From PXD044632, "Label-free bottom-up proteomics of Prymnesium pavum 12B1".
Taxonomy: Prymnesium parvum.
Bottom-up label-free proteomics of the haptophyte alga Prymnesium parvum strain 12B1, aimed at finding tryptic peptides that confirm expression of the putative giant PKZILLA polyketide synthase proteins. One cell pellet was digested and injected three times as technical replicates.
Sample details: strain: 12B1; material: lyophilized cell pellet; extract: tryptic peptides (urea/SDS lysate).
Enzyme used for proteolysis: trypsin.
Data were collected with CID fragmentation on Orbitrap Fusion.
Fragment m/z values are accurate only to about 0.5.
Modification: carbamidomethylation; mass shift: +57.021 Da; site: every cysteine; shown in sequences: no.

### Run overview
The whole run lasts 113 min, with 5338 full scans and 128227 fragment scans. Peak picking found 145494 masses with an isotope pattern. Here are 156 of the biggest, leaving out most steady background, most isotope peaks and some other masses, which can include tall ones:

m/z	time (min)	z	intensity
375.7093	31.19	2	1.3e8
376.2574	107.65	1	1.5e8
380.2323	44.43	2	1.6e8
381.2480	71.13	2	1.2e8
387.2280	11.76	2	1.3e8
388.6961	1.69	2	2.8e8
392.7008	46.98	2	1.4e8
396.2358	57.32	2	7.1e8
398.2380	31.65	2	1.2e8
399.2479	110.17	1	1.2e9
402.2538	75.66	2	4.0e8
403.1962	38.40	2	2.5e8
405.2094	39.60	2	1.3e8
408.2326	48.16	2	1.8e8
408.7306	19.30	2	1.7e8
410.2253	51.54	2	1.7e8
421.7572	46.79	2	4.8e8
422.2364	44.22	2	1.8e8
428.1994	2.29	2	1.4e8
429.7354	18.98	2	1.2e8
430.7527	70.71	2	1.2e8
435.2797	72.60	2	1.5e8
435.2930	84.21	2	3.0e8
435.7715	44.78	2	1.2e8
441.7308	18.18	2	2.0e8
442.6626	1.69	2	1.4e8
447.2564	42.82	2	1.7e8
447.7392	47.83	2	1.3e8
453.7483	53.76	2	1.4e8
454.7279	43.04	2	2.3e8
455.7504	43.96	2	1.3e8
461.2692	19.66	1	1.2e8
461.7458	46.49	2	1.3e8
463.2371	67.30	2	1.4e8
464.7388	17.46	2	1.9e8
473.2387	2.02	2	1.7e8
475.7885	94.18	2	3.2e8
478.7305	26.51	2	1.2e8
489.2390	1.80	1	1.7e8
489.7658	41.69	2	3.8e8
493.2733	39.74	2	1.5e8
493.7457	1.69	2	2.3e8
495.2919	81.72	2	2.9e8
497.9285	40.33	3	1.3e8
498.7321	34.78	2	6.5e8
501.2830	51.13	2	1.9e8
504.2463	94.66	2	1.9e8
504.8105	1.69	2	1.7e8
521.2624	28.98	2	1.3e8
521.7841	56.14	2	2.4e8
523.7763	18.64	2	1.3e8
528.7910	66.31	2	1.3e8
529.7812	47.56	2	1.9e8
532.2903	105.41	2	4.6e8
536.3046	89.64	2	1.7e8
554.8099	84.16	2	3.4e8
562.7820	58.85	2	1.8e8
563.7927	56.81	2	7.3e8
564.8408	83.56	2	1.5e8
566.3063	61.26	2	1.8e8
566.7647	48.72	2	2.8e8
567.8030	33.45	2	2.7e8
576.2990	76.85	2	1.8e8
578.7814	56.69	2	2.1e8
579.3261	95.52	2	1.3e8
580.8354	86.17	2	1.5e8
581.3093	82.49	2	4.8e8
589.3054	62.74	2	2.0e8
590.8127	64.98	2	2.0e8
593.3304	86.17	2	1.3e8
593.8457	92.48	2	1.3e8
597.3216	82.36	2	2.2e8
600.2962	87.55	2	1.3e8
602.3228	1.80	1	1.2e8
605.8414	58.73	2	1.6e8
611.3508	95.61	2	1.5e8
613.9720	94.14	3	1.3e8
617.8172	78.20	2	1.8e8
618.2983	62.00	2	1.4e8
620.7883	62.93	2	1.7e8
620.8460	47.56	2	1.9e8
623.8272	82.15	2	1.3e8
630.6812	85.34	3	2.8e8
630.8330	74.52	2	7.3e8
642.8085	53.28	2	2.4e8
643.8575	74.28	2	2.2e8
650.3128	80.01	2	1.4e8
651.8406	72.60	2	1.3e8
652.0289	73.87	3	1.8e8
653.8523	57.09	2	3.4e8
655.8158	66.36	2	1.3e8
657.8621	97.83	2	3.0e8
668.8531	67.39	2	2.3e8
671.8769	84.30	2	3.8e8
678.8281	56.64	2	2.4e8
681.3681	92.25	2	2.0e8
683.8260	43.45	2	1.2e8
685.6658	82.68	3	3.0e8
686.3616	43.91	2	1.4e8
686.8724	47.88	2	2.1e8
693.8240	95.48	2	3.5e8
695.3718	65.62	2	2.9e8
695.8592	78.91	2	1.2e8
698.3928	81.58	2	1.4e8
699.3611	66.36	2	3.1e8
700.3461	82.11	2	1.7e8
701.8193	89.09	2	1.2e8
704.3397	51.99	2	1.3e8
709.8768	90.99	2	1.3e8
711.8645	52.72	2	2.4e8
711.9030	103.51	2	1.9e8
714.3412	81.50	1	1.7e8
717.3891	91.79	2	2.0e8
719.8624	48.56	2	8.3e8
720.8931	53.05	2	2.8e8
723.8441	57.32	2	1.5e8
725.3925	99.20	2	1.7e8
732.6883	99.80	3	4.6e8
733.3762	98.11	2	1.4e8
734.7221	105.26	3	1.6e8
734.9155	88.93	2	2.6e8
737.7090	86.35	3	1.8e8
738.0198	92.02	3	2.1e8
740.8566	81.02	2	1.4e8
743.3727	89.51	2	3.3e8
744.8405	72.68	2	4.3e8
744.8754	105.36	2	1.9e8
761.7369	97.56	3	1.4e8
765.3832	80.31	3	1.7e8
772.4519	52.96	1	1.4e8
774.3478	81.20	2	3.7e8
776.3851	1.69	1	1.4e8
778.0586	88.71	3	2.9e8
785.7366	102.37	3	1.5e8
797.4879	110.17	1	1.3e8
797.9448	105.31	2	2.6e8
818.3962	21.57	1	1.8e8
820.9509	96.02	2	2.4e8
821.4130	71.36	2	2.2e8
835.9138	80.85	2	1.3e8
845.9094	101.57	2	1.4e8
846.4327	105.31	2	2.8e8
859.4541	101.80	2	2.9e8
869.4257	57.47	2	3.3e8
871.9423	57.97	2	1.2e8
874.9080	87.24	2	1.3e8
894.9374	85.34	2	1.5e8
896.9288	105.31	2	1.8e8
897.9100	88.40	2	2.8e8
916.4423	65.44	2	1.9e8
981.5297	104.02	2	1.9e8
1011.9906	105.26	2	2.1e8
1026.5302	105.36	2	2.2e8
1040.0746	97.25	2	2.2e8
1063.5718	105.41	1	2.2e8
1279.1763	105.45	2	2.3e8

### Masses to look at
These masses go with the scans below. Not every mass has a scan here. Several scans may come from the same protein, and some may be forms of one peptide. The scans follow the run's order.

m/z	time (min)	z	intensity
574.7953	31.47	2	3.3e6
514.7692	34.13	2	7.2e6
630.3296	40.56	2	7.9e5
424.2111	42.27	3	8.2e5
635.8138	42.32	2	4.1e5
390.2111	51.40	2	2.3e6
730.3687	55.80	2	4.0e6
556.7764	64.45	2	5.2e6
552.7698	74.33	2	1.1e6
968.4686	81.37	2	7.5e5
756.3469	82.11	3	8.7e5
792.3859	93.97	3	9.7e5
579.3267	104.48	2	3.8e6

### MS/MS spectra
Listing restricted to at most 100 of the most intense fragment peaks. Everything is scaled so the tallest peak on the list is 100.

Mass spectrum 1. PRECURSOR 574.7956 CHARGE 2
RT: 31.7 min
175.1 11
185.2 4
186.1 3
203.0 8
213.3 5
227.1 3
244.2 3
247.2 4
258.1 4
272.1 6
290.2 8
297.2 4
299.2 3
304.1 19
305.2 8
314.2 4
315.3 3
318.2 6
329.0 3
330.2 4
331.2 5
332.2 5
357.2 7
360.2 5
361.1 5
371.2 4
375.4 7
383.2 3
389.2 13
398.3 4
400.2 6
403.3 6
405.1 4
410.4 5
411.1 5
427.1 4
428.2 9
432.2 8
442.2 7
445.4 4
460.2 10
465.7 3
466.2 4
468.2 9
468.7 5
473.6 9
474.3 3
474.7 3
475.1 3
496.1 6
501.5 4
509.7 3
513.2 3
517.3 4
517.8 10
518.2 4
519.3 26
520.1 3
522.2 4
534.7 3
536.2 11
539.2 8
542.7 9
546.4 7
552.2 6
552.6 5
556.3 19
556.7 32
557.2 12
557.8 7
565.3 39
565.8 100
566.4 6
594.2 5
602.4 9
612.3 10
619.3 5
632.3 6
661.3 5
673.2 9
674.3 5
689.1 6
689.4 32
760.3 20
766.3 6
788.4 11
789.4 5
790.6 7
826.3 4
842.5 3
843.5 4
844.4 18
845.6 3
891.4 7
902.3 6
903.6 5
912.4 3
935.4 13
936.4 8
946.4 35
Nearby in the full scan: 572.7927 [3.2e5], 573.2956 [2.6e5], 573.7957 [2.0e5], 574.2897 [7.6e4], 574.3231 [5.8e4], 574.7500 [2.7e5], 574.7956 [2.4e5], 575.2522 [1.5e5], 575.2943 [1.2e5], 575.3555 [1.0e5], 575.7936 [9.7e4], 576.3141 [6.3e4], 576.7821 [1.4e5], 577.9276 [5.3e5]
Labelled peaks: y(1) +R 175.1, y(2) +D 290.2, y(4) +AA 432.2, y(5) +S 519.3, y(6) +I 632.3, y(7) +G 689.4, y(9) +TT 891.4, b(3) +VGT 258.1, b(5) +TT 460.2, b(6) +G 517.3, b(9) +ISA 788.4, b(5)-H2O 442.2, b(7)-H2O 612.3, a(4) 331.2, a(7) 602.4, precursor-H2O++ 565.8, b(9) isotope 789.4
Top candidate: VGTTTGISAADR [99%]
From: 3,4-dihydroxy-2-butanone 4-phosphate synthase (AB1Y20_000164, A0AB34K7F1)

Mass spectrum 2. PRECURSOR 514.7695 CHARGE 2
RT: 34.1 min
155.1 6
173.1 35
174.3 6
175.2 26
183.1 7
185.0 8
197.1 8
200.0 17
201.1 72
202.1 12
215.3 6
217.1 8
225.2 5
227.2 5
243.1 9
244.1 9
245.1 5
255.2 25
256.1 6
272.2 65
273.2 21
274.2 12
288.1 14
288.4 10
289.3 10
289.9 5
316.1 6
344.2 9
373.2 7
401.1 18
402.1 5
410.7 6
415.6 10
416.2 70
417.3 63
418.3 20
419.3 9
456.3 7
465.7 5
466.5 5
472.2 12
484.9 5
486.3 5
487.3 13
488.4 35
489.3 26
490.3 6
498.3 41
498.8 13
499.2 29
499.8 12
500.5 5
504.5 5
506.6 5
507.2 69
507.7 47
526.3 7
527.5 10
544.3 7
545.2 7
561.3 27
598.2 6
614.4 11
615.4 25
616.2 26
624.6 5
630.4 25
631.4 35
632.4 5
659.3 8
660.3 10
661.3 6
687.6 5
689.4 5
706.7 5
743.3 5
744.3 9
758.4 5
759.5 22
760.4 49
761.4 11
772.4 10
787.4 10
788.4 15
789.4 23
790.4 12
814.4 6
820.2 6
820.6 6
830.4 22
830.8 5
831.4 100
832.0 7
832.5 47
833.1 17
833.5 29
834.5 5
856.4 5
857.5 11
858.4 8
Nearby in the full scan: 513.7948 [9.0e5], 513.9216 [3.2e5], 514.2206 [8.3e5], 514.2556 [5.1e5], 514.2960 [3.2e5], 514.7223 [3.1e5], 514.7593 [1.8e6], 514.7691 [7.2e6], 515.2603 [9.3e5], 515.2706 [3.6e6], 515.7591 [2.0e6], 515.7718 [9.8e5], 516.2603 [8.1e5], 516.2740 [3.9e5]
Labelled peaks: -
Top candidate: not identified

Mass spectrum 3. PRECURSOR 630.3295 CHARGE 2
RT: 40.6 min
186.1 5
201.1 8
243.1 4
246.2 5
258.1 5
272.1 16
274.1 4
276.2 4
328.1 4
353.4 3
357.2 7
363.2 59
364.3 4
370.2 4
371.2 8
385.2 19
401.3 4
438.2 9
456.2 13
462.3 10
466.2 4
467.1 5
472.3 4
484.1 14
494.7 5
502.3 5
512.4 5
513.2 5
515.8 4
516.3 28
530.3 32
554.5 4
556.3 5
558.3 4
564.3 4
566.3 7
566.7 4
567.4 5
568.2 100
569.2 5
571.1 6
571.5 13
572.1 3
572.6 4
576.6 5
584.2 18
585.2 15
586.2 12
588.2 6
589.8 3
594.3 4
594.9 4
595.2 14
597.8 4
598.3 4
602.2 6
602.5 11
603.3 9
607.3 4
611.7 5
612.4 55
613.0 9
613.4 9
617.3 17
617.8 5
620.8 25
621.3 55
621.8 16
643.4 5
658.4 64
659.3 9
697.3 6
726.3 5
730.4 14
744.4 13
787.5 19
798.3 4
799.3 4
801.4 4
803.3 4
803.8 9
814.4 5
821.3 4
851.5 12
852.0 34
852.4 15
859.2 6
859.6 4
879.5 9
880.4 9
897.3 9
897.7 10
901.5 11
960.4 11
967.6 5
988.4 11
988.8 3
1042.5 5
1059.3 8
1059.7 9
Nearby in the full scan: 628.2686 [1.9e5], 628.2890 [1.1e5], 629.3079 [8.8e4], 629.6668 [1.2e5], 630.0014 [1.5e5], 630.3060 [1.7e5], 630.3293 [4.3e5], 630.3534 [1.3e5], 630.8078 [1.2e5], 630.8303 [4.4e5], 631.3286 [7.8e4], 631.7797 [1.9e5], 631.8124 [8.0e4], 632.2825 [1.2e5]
Labelled peaks: y(2) +TR 276.2, y(3) +S 363.2, y(4) +V 462.3, y(6) +PV 658.4, y(7) +E 787.5, y(8) +N 901.5, y(9) +S 988.4, y(10) +A 1059.7, y(10)++ 530.3, b(2) +SI 201.1, b(3) +A 272.1, b(6) +SNE 602.2, b(8) +PV 798.3, b(9) +V 897.3, y(2)-H2O 258.1, y(10)-NH3 1042.5, b(5)-NH3 456.2, b(6)-H2O 584.2, b(9)-H2O 879.5, precursor-H2O++ 621.3, y(3) isotope 364.3, y(6) isotope 659.3
Top candidate: SIASNEPVVSTR [99%]
From: Integrin alpha-2 domain-containing protein (AB1Y20_017325, A0AB34JKY4)

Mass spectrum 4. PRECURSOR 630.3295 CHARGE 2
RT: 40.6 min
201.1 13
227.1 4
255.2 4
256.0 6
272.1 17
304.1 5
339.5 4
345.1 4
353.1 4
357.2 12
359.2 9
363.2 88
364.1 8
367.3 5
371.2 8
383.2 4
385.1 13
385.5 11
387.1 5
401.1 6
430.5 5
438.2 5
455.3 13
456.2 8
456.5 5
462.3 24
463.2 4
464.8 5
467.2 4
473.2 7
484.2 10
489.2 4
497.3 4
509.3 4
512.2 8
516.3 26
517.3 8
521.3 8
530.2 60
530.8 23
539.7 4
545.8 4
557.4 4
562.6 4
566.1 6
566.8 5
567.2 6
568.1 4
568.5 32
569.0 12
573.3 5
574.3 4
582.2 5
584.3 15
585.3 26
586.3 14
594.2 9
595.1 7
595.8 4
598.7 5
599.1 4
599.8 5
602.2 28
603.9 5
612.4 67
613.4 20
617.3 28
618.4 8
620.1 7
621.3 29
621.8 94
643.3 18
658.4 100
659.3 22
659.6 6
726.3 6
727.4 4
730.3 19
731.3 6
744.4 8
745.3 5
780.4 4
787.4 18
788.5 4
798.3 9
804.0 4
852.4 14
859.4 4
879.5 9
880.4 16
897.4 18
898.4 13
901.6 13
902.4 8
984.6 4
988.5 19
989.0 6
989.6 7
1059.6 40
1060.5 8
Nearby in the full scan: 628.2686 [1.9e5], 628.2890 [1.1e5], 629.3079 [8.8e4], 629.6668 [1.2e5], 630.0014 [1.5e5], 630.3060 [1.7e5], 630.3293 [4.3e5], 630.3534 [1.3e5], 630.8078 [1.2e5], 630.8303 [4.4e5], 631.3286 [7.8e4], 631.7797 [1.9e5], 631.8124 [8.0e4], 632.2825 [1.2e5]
The same precursor as scan 3 and at about the same time. Recurring here: scan 3's y(3), y(4), y(6), y(7), y(8), y(9), y(10) and y(10)++.
Labelled peaks: y(3) +STR 363.2, y(4) +V 462.3, y(6) +PV 658.4, y(7) +E 787.4, y(8) +N 901.6, y(9) +S 988.5, y(10) +A 1059.6, y(10)++ 530.2, b(2) +SI 201.1, b(3) +A 272.1, b(4) +S 359.2, b(5) +N 473.2, b(6) +E 602.2, b(8) +PV 798.3, b(9) +V 897.4, b(10) +S 984.6, y(3)-H2O 345.1, b(5)-H2O 455.3, b(6)-H2O 584.3, b(6)-NH3 585.3, b(8)-H2O 780.4, b(9)-H2O 879.5, b(9)-NH3 880.4, precursor-H2O++ 621.3, y(3) isotope 364.1, y(4) isotope 463.2, y(6) isotope 659.3, y(7) isotope 788.5, b(9) isotope 898.4, y(10) isotope 1060.5
Top candidate: SIASNEPVVSTR [99%]
From: Integrin alpha-2 domain-containing protein (AB1Y20_017325, A0AB34JKY4)

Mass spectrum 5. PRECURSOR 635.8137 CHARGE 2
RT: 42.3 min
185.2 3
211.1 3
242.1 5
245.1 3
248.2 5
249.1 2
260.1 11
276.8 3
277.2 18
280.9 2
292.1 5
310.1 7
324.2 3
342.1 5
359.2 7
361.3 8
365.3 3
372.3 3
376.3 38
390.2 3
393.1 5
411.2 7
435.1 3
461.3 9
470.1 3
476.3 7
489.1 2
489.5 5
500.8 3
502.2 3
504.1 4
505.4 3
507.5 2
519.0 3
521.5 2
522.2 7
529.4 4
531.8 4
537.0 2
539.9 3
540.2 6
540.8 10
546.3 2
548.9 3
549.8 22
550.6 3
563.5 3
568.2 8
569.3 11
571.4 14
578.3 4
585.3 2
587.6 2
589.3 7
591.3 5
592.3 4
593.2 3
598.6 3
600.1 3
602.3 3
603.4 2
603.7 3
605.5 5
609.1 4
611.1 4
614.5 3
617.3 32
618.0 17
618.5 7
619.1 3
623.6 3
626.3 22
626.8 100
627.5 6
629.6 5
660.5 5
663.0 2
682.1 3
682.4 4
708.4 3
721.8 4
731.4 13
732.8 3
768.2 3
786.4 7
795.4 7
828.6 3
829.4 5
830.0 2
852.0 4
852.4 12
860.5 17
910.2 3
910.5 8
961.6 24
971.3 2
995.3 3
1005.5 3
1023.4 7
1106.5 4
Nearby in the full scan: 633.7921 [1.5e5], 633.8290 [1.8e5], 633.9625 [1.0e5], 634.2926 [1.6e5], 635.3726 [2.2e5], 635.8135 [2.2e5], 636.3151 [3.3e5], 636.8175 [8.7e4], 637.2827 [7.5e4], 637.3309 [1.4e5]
Labelled peaks: y(2) +TK 248.2, y(3) +L 361.3, y(4) +D 476.3, y(5) +I 589.3, y(6) +A 660.5, y(7) +A 731.4, y(8) +E 860.5, y(9) +T 961.6, y(10)++ +H 549.8, b(3) +DGH 310.1, b(4) +T 411.2, b(5) +E 540.2, b(8) +AAI 795.4, b(9) +D 910.5, b(10) +L 1023.4, y(5)-H2O 571.4, y(10)-H2O++ 540.8, y(11)-H2O++ 569.3, b(3)-H2O 292.1, b(4)-H2O 393.1, b(5)-H2O 522.2, b(10)-H2O 1005.5, b(11)-H2O 1106.5, precursor-H2O++ 626.8
Top candidate: DGHTEAAIDLTK [99%]
From: 3,4-dihydroxy-2-butanone 4-phosphate synthase (AB1Y20_000164, A0AB34K7F1)

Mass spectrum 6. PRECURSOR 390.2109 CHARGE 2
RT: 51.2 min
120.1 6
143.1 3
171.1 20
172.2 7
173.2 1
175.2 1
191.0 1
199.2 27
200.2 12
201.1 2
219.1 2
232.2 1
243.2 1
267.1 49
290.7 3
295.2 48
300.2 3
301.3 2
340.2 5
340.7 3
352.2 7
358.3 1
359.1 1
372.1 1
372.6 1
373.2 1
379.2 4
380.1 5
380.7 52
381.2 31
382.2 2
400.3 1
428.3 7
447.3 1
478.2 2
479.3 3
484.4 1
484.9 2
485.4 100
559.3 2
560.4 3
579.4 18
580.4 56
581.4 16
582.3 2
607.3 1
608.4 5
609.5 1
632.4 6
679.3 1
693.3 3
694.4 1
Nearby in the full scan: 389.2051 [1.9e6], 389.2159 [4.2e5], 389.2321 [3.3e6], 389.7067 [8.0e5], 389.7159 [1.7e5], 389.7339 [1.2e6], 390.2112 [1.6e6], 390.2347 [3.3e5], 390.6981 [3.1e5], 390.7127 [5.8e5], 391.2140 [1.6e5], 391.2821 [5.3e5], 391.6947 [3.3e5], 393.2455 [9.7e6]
Labelled peaks: y(4) 428.3, y(5) +G 485.4, y(6) +F 632.4, b(2) +FF 295.2, b(3) +G 352.2, a(2) 267.1, precursor-H2O++ 380.7
Top candidate: FFGPGVR [40%]; or none of these [60%]
From: DUF2854 domain-containing protein (AB1Y20_015473, A0AB34K0B4), if the peptide is right

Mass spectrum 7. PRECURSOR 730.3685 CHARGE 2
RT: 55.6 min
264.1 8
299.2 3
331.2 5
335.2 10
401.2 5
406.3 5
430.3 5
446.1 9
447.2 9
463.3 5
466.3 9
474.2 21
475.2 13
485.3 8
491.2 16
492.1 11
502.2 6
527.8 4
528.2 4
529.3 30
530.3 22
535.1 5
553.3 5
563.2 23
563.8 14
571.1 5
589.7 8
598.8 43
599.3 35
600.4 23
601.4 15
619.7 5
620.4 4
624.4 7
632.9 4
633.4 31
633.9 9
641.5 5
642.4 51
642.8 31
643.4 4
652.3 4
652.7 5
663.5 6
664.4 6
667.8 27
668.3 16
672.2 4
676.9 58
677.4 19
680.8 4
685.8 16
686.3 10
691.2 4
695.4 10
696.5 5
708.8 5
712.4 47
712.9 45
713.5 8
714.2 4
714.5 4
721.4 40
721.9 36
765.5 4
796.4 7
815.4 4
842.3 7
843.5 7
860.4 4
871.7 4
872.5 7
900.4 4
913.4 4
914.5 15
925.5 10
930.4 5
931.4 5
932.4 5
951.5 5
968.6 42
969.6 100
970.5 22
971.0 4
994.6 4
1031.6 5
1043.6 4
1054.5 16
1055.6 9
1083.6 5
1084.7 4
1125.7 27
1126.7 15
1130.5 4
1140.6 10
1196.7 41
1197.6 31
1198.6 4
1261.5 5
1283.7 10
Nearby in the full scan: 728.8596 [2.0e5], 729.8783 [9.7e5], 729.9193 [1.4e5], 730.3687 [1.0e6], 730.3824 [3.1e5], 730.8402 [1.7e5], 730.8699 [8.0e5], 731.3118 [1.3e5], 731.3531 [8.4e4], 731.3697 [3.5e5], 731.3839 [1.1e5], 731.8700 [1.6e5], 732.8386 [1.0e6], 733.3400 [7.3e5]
Labelled peaks: y(3) +SSA 264.1, y(5) +AA 406.3, y(8) +TEE 765.5, b(4) 466.3, b(5) +S 553.3, b(6) +A 624.4, b(7) +A 695.4, b(8) +T 796.4, b(9) +E 925.5, b(10) +E 1054.5, b(11) +A 1125.7, b(12) +A 1196.7, b(12)++ 598.8, b(13) +S 1283.7, b(13)++ 642.4, b(14)++ +S 685.8, b(7)-H2O 677.4, y(4) or b(3)-H2O 335.2, precursor-H2O++ 721.4, b(7) isotope 696.5, b(10) isotope 1055.6, b(11) isotope 1126.7, b(12) isotope 1197.6
Top candidate: RPVLSAATEEAASSA [95%]
From: DUF2854 domain-containing protein (AB1Y20_015473, A0AB34K0B4)

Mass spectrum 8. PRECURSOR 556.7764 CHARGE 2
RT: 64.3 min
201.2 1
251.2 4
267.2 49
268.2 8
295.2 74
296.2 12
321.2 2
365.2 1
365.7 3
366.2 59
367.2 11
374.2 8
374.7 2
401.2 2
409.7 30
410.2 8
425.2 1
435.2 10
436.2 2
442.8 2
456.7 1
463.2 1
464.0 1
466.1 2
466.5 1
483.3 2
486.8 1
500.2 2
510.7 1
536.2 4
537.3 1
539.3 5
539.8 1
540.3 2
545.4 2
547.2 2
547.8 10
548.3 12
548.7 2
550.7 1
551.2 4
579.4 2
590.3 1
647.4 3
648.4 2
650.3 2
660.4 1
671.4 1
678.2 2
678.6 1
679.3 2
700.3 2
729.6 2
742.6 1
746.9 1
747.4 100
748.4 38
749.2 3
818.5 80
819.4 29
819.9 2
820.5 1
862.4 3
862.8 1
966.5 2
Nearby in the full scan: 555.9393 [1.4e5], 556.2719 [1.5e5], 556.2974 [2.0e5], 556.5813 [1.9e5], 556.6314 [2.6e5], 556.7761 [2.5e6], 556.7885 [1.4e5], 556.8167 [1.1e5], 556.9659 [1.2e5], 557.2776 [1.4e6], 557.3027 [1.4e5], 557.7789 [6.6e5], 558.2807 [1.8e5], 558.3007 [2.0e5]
Labelled peaks: y(3) +PYR 435.2, y(4) +T 536.2, y(6) +PN 747.4, y(6)++ 374.2, y(7) +A 818.5, y(7)++ 409.7, y(8)++ +F 483.3, b(2) +FF 295.2, b(3) +A 366.2, b(6) +PNT 678.2, y(2)-NH3 321.2, a(2) 267.2, precursor-H2O++ 547.8, b(3) isotope 367.2, y(3) isotope 436.2, y(4) isotope 537.3, y(6) isotope 748.4, y(7) isotope 819.4
Top candidate: FFAPNTPYR [99%]
From: DUF2854 domain-containing protein (AB1Y20_015473, A0AB34K0B4)

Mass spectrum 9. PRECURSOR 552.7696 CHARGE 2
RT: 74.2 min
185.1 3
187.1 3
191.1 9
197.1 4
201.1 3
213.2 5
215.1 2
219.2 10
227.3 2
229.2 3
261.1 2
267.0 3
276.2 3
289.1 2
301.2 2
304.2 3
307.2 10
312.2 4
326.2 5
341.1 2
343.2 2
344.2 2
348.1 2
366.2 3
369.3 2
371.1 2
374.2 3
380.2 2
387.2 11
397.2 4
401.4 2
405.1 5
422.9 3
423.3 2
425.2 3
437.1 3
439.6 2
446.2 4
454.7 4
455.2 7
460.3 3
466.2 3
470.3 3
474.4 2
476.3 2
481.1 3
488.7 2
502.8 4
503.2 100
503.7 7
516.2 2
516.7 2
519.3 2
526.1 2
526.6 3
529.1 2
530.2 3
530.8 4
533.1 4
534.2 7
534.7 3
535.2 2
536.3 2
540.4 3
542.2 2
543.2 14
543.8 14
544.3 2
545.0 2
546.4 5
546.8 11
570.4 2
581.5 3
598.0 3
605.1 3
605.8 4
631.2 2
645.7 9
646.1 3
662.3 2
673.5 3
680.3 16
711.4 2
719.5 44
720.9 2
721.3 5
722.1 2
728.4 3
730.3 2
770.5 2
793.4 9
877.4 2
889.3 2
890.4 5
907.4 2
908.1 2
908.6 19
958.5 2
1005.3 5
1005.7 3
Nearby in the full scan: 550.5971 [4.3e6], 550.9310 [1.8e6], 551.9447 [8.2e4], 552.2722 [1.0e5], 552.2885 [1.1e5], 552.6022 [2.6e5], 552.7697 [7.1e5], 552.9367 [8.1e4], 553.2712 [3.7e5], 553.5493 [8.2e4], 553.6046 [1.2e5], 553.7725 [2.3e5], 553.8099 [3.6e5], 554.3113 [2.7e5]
Labelled peaks: y(2) +CK 307.2, y(5) +EPF 680.3, y(6) +L 793.4, y(7) +D 908.6, y(8)++ +P 503.2, b(2) +VP 197.1, b(3) +D 312.2, b(4) +L 425.2, b(8) 958.5, y(2)-H2O 289.1, y(5)-H2O 662.3, y(7)-H2O 890.4, precursor-H2O++ 543.8
Top candidate: VPDLEPFCK [99%]
From: 3,4-dihydroxy-2-butanone 4-phosphate synthase (AB1Y20_000164, A0AB34K7F1)

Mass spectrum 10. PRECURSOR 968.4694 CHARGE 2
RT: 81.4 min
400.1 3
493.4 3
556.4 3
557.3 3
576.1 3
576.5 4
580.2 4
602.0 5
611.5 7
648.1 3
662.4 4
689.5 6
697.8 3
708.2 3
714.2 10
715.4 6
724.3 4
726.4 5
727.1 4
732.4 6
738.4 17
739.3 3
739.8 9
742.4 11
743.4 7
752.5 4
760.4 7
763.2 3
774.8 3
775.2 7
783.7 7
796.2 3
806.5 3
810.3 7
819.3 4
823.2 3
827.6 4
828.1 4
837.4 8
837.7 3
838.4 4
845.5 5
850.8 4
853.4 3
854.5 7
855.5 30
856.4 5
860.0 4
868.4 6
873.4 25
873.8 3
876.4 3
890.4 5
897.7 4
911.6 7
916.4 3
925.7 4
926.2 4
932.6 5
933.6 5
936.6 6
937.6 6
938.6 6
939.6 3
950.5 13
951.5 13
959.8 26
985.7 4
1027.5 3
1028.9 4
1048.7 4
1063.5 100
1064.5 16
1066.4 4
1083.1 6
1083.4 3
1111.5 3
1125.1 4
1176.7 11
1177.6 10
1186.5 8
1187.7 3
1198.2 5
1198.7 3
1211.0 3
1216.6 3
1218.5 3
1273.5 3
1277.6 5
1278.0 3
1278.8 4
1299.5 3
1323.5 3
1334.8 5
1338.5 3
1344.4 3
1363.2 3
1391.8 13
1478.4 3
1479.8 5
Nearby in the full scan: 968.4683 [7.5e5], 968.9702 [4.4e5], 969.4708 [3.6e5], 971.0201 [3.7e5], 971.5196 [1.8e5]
Labelled peaks: y(4) 493.4, y(7) +SAS 738.4, y(8) +D 853.4, y(10) +PI 1063.5, y(11) +L 1176.7, y(13) +GT 1334.8, y(14) +G 1391.8, y(15)++ +S 739.8, b(9) 760.4, b(10) +L 873.4, b(13) +PID 1198.7, b(9)-H2O 742.4, b(10)-H2O 855.5, a(9) 732.4, a(10) 845.5, y(7) isotope 739.3, b(10)-H2O isotope 856.4, y(10) isotope 1064.5, y(11) isotope 1177.6
Top candidate: LSAGESGGTLPIDSASNFGR [99%]
From: Integrin alpha-2 domain-containing protein (AB1Y20_017325, A0AB34JKY4)

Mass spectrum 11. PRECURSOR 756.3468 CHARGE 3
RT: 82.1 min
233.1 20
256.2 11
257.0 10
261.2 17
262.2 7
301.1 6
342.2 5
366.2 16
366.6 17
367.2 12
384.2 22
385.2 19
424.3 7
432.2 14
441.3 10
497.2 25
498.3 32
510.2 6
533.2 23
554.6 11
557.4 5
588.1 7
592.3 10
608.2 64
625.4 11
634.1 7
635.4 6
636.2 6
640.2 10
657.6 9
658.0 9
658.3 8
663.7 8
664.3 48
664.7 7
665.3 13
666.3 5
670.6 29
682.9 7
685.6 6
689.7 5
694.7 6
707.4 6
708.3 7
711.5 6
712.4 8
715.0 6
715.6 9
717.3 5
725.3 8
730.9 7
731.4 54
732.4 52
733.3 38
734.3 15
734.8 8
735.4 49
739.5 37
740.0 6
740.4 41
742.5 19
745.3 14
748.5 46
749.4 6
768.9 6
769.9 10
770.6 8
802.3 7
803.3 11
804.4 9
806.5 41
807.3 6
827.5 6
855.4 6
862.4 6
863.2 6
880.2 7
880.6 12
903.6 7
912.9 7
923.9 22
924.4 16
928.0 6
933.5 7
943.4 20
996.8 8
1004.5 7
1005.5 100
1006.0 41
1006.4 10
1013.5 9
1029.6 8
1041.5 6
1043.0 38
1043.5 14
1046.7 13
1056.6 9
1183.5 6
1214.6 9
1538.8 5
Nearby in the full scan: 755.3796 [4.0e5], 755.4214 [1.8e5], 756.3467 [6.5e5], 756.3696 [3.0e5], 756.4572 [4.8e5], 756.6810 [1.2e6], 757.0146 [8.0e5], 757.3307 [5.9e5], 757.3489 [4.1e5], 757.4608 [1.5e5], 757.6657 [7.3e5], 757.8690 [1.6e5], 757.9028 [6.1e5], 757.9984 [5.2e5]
Labelled peaks: -
Top candidate: unassigned

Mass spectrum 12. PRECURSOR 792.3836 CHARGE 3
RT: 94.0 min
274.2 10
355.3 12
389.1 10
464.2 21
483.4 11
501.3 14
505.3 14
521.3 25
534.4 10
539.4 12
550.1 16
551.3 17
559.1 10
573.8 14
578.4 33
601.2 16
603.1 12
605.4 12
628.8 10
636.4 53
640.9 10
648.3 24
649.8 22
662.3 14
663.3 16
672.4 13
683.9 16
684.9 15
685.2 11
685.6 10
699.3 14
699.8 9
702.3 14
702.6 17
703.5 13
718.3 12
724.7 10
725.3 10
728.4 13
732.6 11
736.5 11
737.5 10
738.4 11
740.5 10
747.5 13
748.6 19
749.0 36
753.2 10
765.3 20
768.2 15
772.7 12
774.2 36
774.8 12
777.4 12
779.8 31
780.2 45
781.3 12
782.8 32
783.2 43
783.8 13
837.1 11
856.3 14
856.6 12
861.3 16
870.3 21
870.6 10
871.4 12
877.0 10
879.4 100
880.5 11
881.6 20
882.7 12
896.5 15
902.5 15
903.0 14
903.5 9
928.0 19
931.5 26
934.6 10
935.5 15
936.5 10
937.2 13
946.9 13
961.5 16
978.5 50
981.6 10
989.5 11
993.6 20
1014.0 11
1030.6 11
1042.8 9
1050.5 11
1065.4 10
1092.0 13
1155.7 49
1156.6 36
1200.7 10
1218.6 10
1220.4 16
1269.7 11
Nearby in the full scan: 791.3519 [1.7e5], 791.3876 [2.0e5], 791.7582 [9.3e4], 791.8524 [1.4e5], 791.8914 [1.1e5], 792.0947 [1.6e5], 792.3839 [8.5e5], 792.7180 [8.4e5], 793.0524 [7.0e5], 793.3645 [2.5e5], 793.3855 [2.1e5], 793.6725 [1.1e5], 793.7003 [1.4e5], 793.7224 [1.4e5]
Labelled peaks: y(4) 464.2, y(5) +G 521.3, y(6) +D 636.4, y(7) +E 765.3, y(8) +N 879.4, y(9) +V 978.5, y(12)++ +CEV 683.9, y(17)++ 946.9, b(4) 355.3, b(5) +K 483.4, b(9) 896.5, b(10)++ +L 505.3, b(12)++ +CE 649.8, b(14)++ +VV 749.0, b(16)++ +NE 870.6, b(17)++ +D 928.0, b(7) or y(13)++ 740.5, y(8) isotope 880.5
Top candidate: LAGLKPCGVLCEVVNEDGSMAR [99%]
From: 3,4-dihydroxy-2-butanone 4-phosphate synthase (AB1Y20_000164, A0AB34K7F1)

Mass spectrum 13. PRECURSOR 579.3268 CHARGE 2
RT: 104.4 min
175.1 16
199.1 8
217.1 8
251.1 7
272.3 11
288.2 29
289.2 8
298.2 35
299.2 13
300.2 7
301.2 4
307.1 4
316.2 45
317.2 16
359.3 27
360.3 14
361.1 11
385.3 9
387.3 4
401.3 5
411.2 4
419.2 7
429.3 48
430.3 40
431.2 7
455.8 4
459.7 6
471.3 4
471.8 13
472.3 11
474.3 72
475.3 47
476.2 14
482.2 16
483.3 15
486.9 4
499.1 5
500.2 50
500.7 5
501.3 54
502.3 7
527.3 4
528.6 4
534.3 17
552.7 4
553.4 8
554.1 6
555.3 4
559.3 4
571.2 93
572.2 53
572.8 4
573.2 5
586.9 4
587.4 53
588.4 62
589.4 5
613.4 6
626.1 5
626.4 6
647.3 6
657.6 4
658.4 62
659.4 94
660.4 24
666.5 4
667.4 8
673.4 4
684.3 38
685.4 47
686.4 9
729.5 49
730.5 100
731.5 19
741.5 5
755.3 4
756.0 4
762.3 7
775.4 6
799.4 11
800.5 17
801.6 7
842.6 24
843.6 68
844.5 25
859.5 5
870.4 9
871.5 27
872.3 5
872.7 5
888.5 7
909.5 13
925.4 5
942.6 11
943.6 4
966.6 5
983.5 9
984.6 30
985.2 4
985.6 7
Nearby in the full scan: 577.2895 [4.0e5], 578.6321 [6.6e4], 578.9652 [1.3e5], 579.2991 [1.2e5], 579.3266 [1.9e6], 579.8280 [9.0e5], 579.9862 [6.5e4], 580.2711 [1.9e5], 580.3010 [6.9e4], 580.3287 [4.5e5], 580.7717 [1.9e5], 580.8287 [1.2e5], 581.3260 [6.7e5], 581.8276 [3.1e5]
Labelled peaks: y(1) +R 175.1, y(3) +AL 359.3, y(4) +D 474.3, y(5) +I 587.4, y(6) +A 658.4, y(7) +A 729.5, y(8) +L 842.6, y(9)++ +V 471.8, b(2) +DT 217.1, b(3) +V 316.2, b(4) +L 429.3, b(5) +A 500.2, b(7) +AI 684.3, b(8) +D 799.4, b(9) +A 870.4, b(10) +L 983.5, b(2)-H2O 199.1, b(3)-H2O 298.2, b(4)-H2O 411.2, b(5)-H2O 482.2, b(6)-H2O 553.4, b(7)-H2O 666.5, a(4) 401.3, y(2) or a(3) 288.2
Top candidate: DTVLAAIDALR [99%]
From: 3,4-dihydroxy-2-butanone 4-phosphate synthase (AB1Y20_000164, A0AB34K7F1)

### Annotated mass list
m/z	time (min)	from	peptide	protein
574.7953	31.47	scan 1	VGTTTGISAADR	3,4-dihydroxy-2-butanone 4-phosphate synthase (A0AB34K7F1)
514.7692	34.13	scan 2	unknown	-
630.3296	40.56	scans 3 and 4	SIASNEPVVSTR	Integrin alpha-2 domain-containing protein (A0AB34JKY4)
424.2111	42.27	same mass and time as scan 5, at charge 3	DGHTEAAIDLTK	3,4-dihydroxy-2-butanone 4-phosphate synthase (A0AB34K7F1)
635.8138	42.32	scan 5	DGHTEAAIDLTK	3,4-dihydroxy-2-butanone 4-phosphate synthase (A0AB34K7F1)
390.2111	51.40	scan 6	FFGPGVR (only a guess)	DUF2854 domain-containing protein (A0AB34K0B4), if the peptide is right
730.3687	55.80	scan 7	RPVLSAATEEAASSA	DUF2854 domain-containing protein (A0AB34K0B4)
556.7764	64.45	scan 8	FFAPNTPYR	DUF2854 domain-containing protein (A0AB34K0B4)
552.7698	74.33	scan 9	VPDLEPFCK	3,4-dihydroxy-2-butanone 4-phosphate synthase (A0AB34K7F1)
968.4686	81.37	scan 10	LSAGESGGTLPIDSASNFGR	Integrin alpha-2 domain-containing protein (A0AB34JKY4)
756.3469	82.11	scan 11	unknown	-
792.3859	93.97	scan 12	LAGLKPCGVLCEVVNEDGSMAR	3,4-dihydroxy-2-butanone 4-phosphate synthase (A0AB34K7F1)
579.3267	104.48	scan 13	DTVLAAIDALR	3,4-dihydroxy-2-butanone 4-phosphate synthase (A0AB34K7F1)

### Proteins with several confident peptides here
- Scans 1, 5, 9, 12 and 13: 5 peptides of 3,4-dihydroxy-2-butanone 4-phosphate synthase (AB1Y20_000164, A0AB34K7F1). These scans cover residues 12-22, 101-112 and 149-191 of its 215 residues.
- Scans 3, 4 and 10: 2 peptides of Integrin alpha-2 domain-containing protein (AB1Y20_017325, A0AB34JKY4). These scans cover residues 143-162 and 1124-1135 of its 1197 residues.
- Scans 7 and 8: 2 peptides of DUF2854 domain-containing protein (AB1Y20_015473, A0AB34K0B4). These scans cover residues 158-166 and 222-236 of its 236 residues. Scan 6 may belong here too.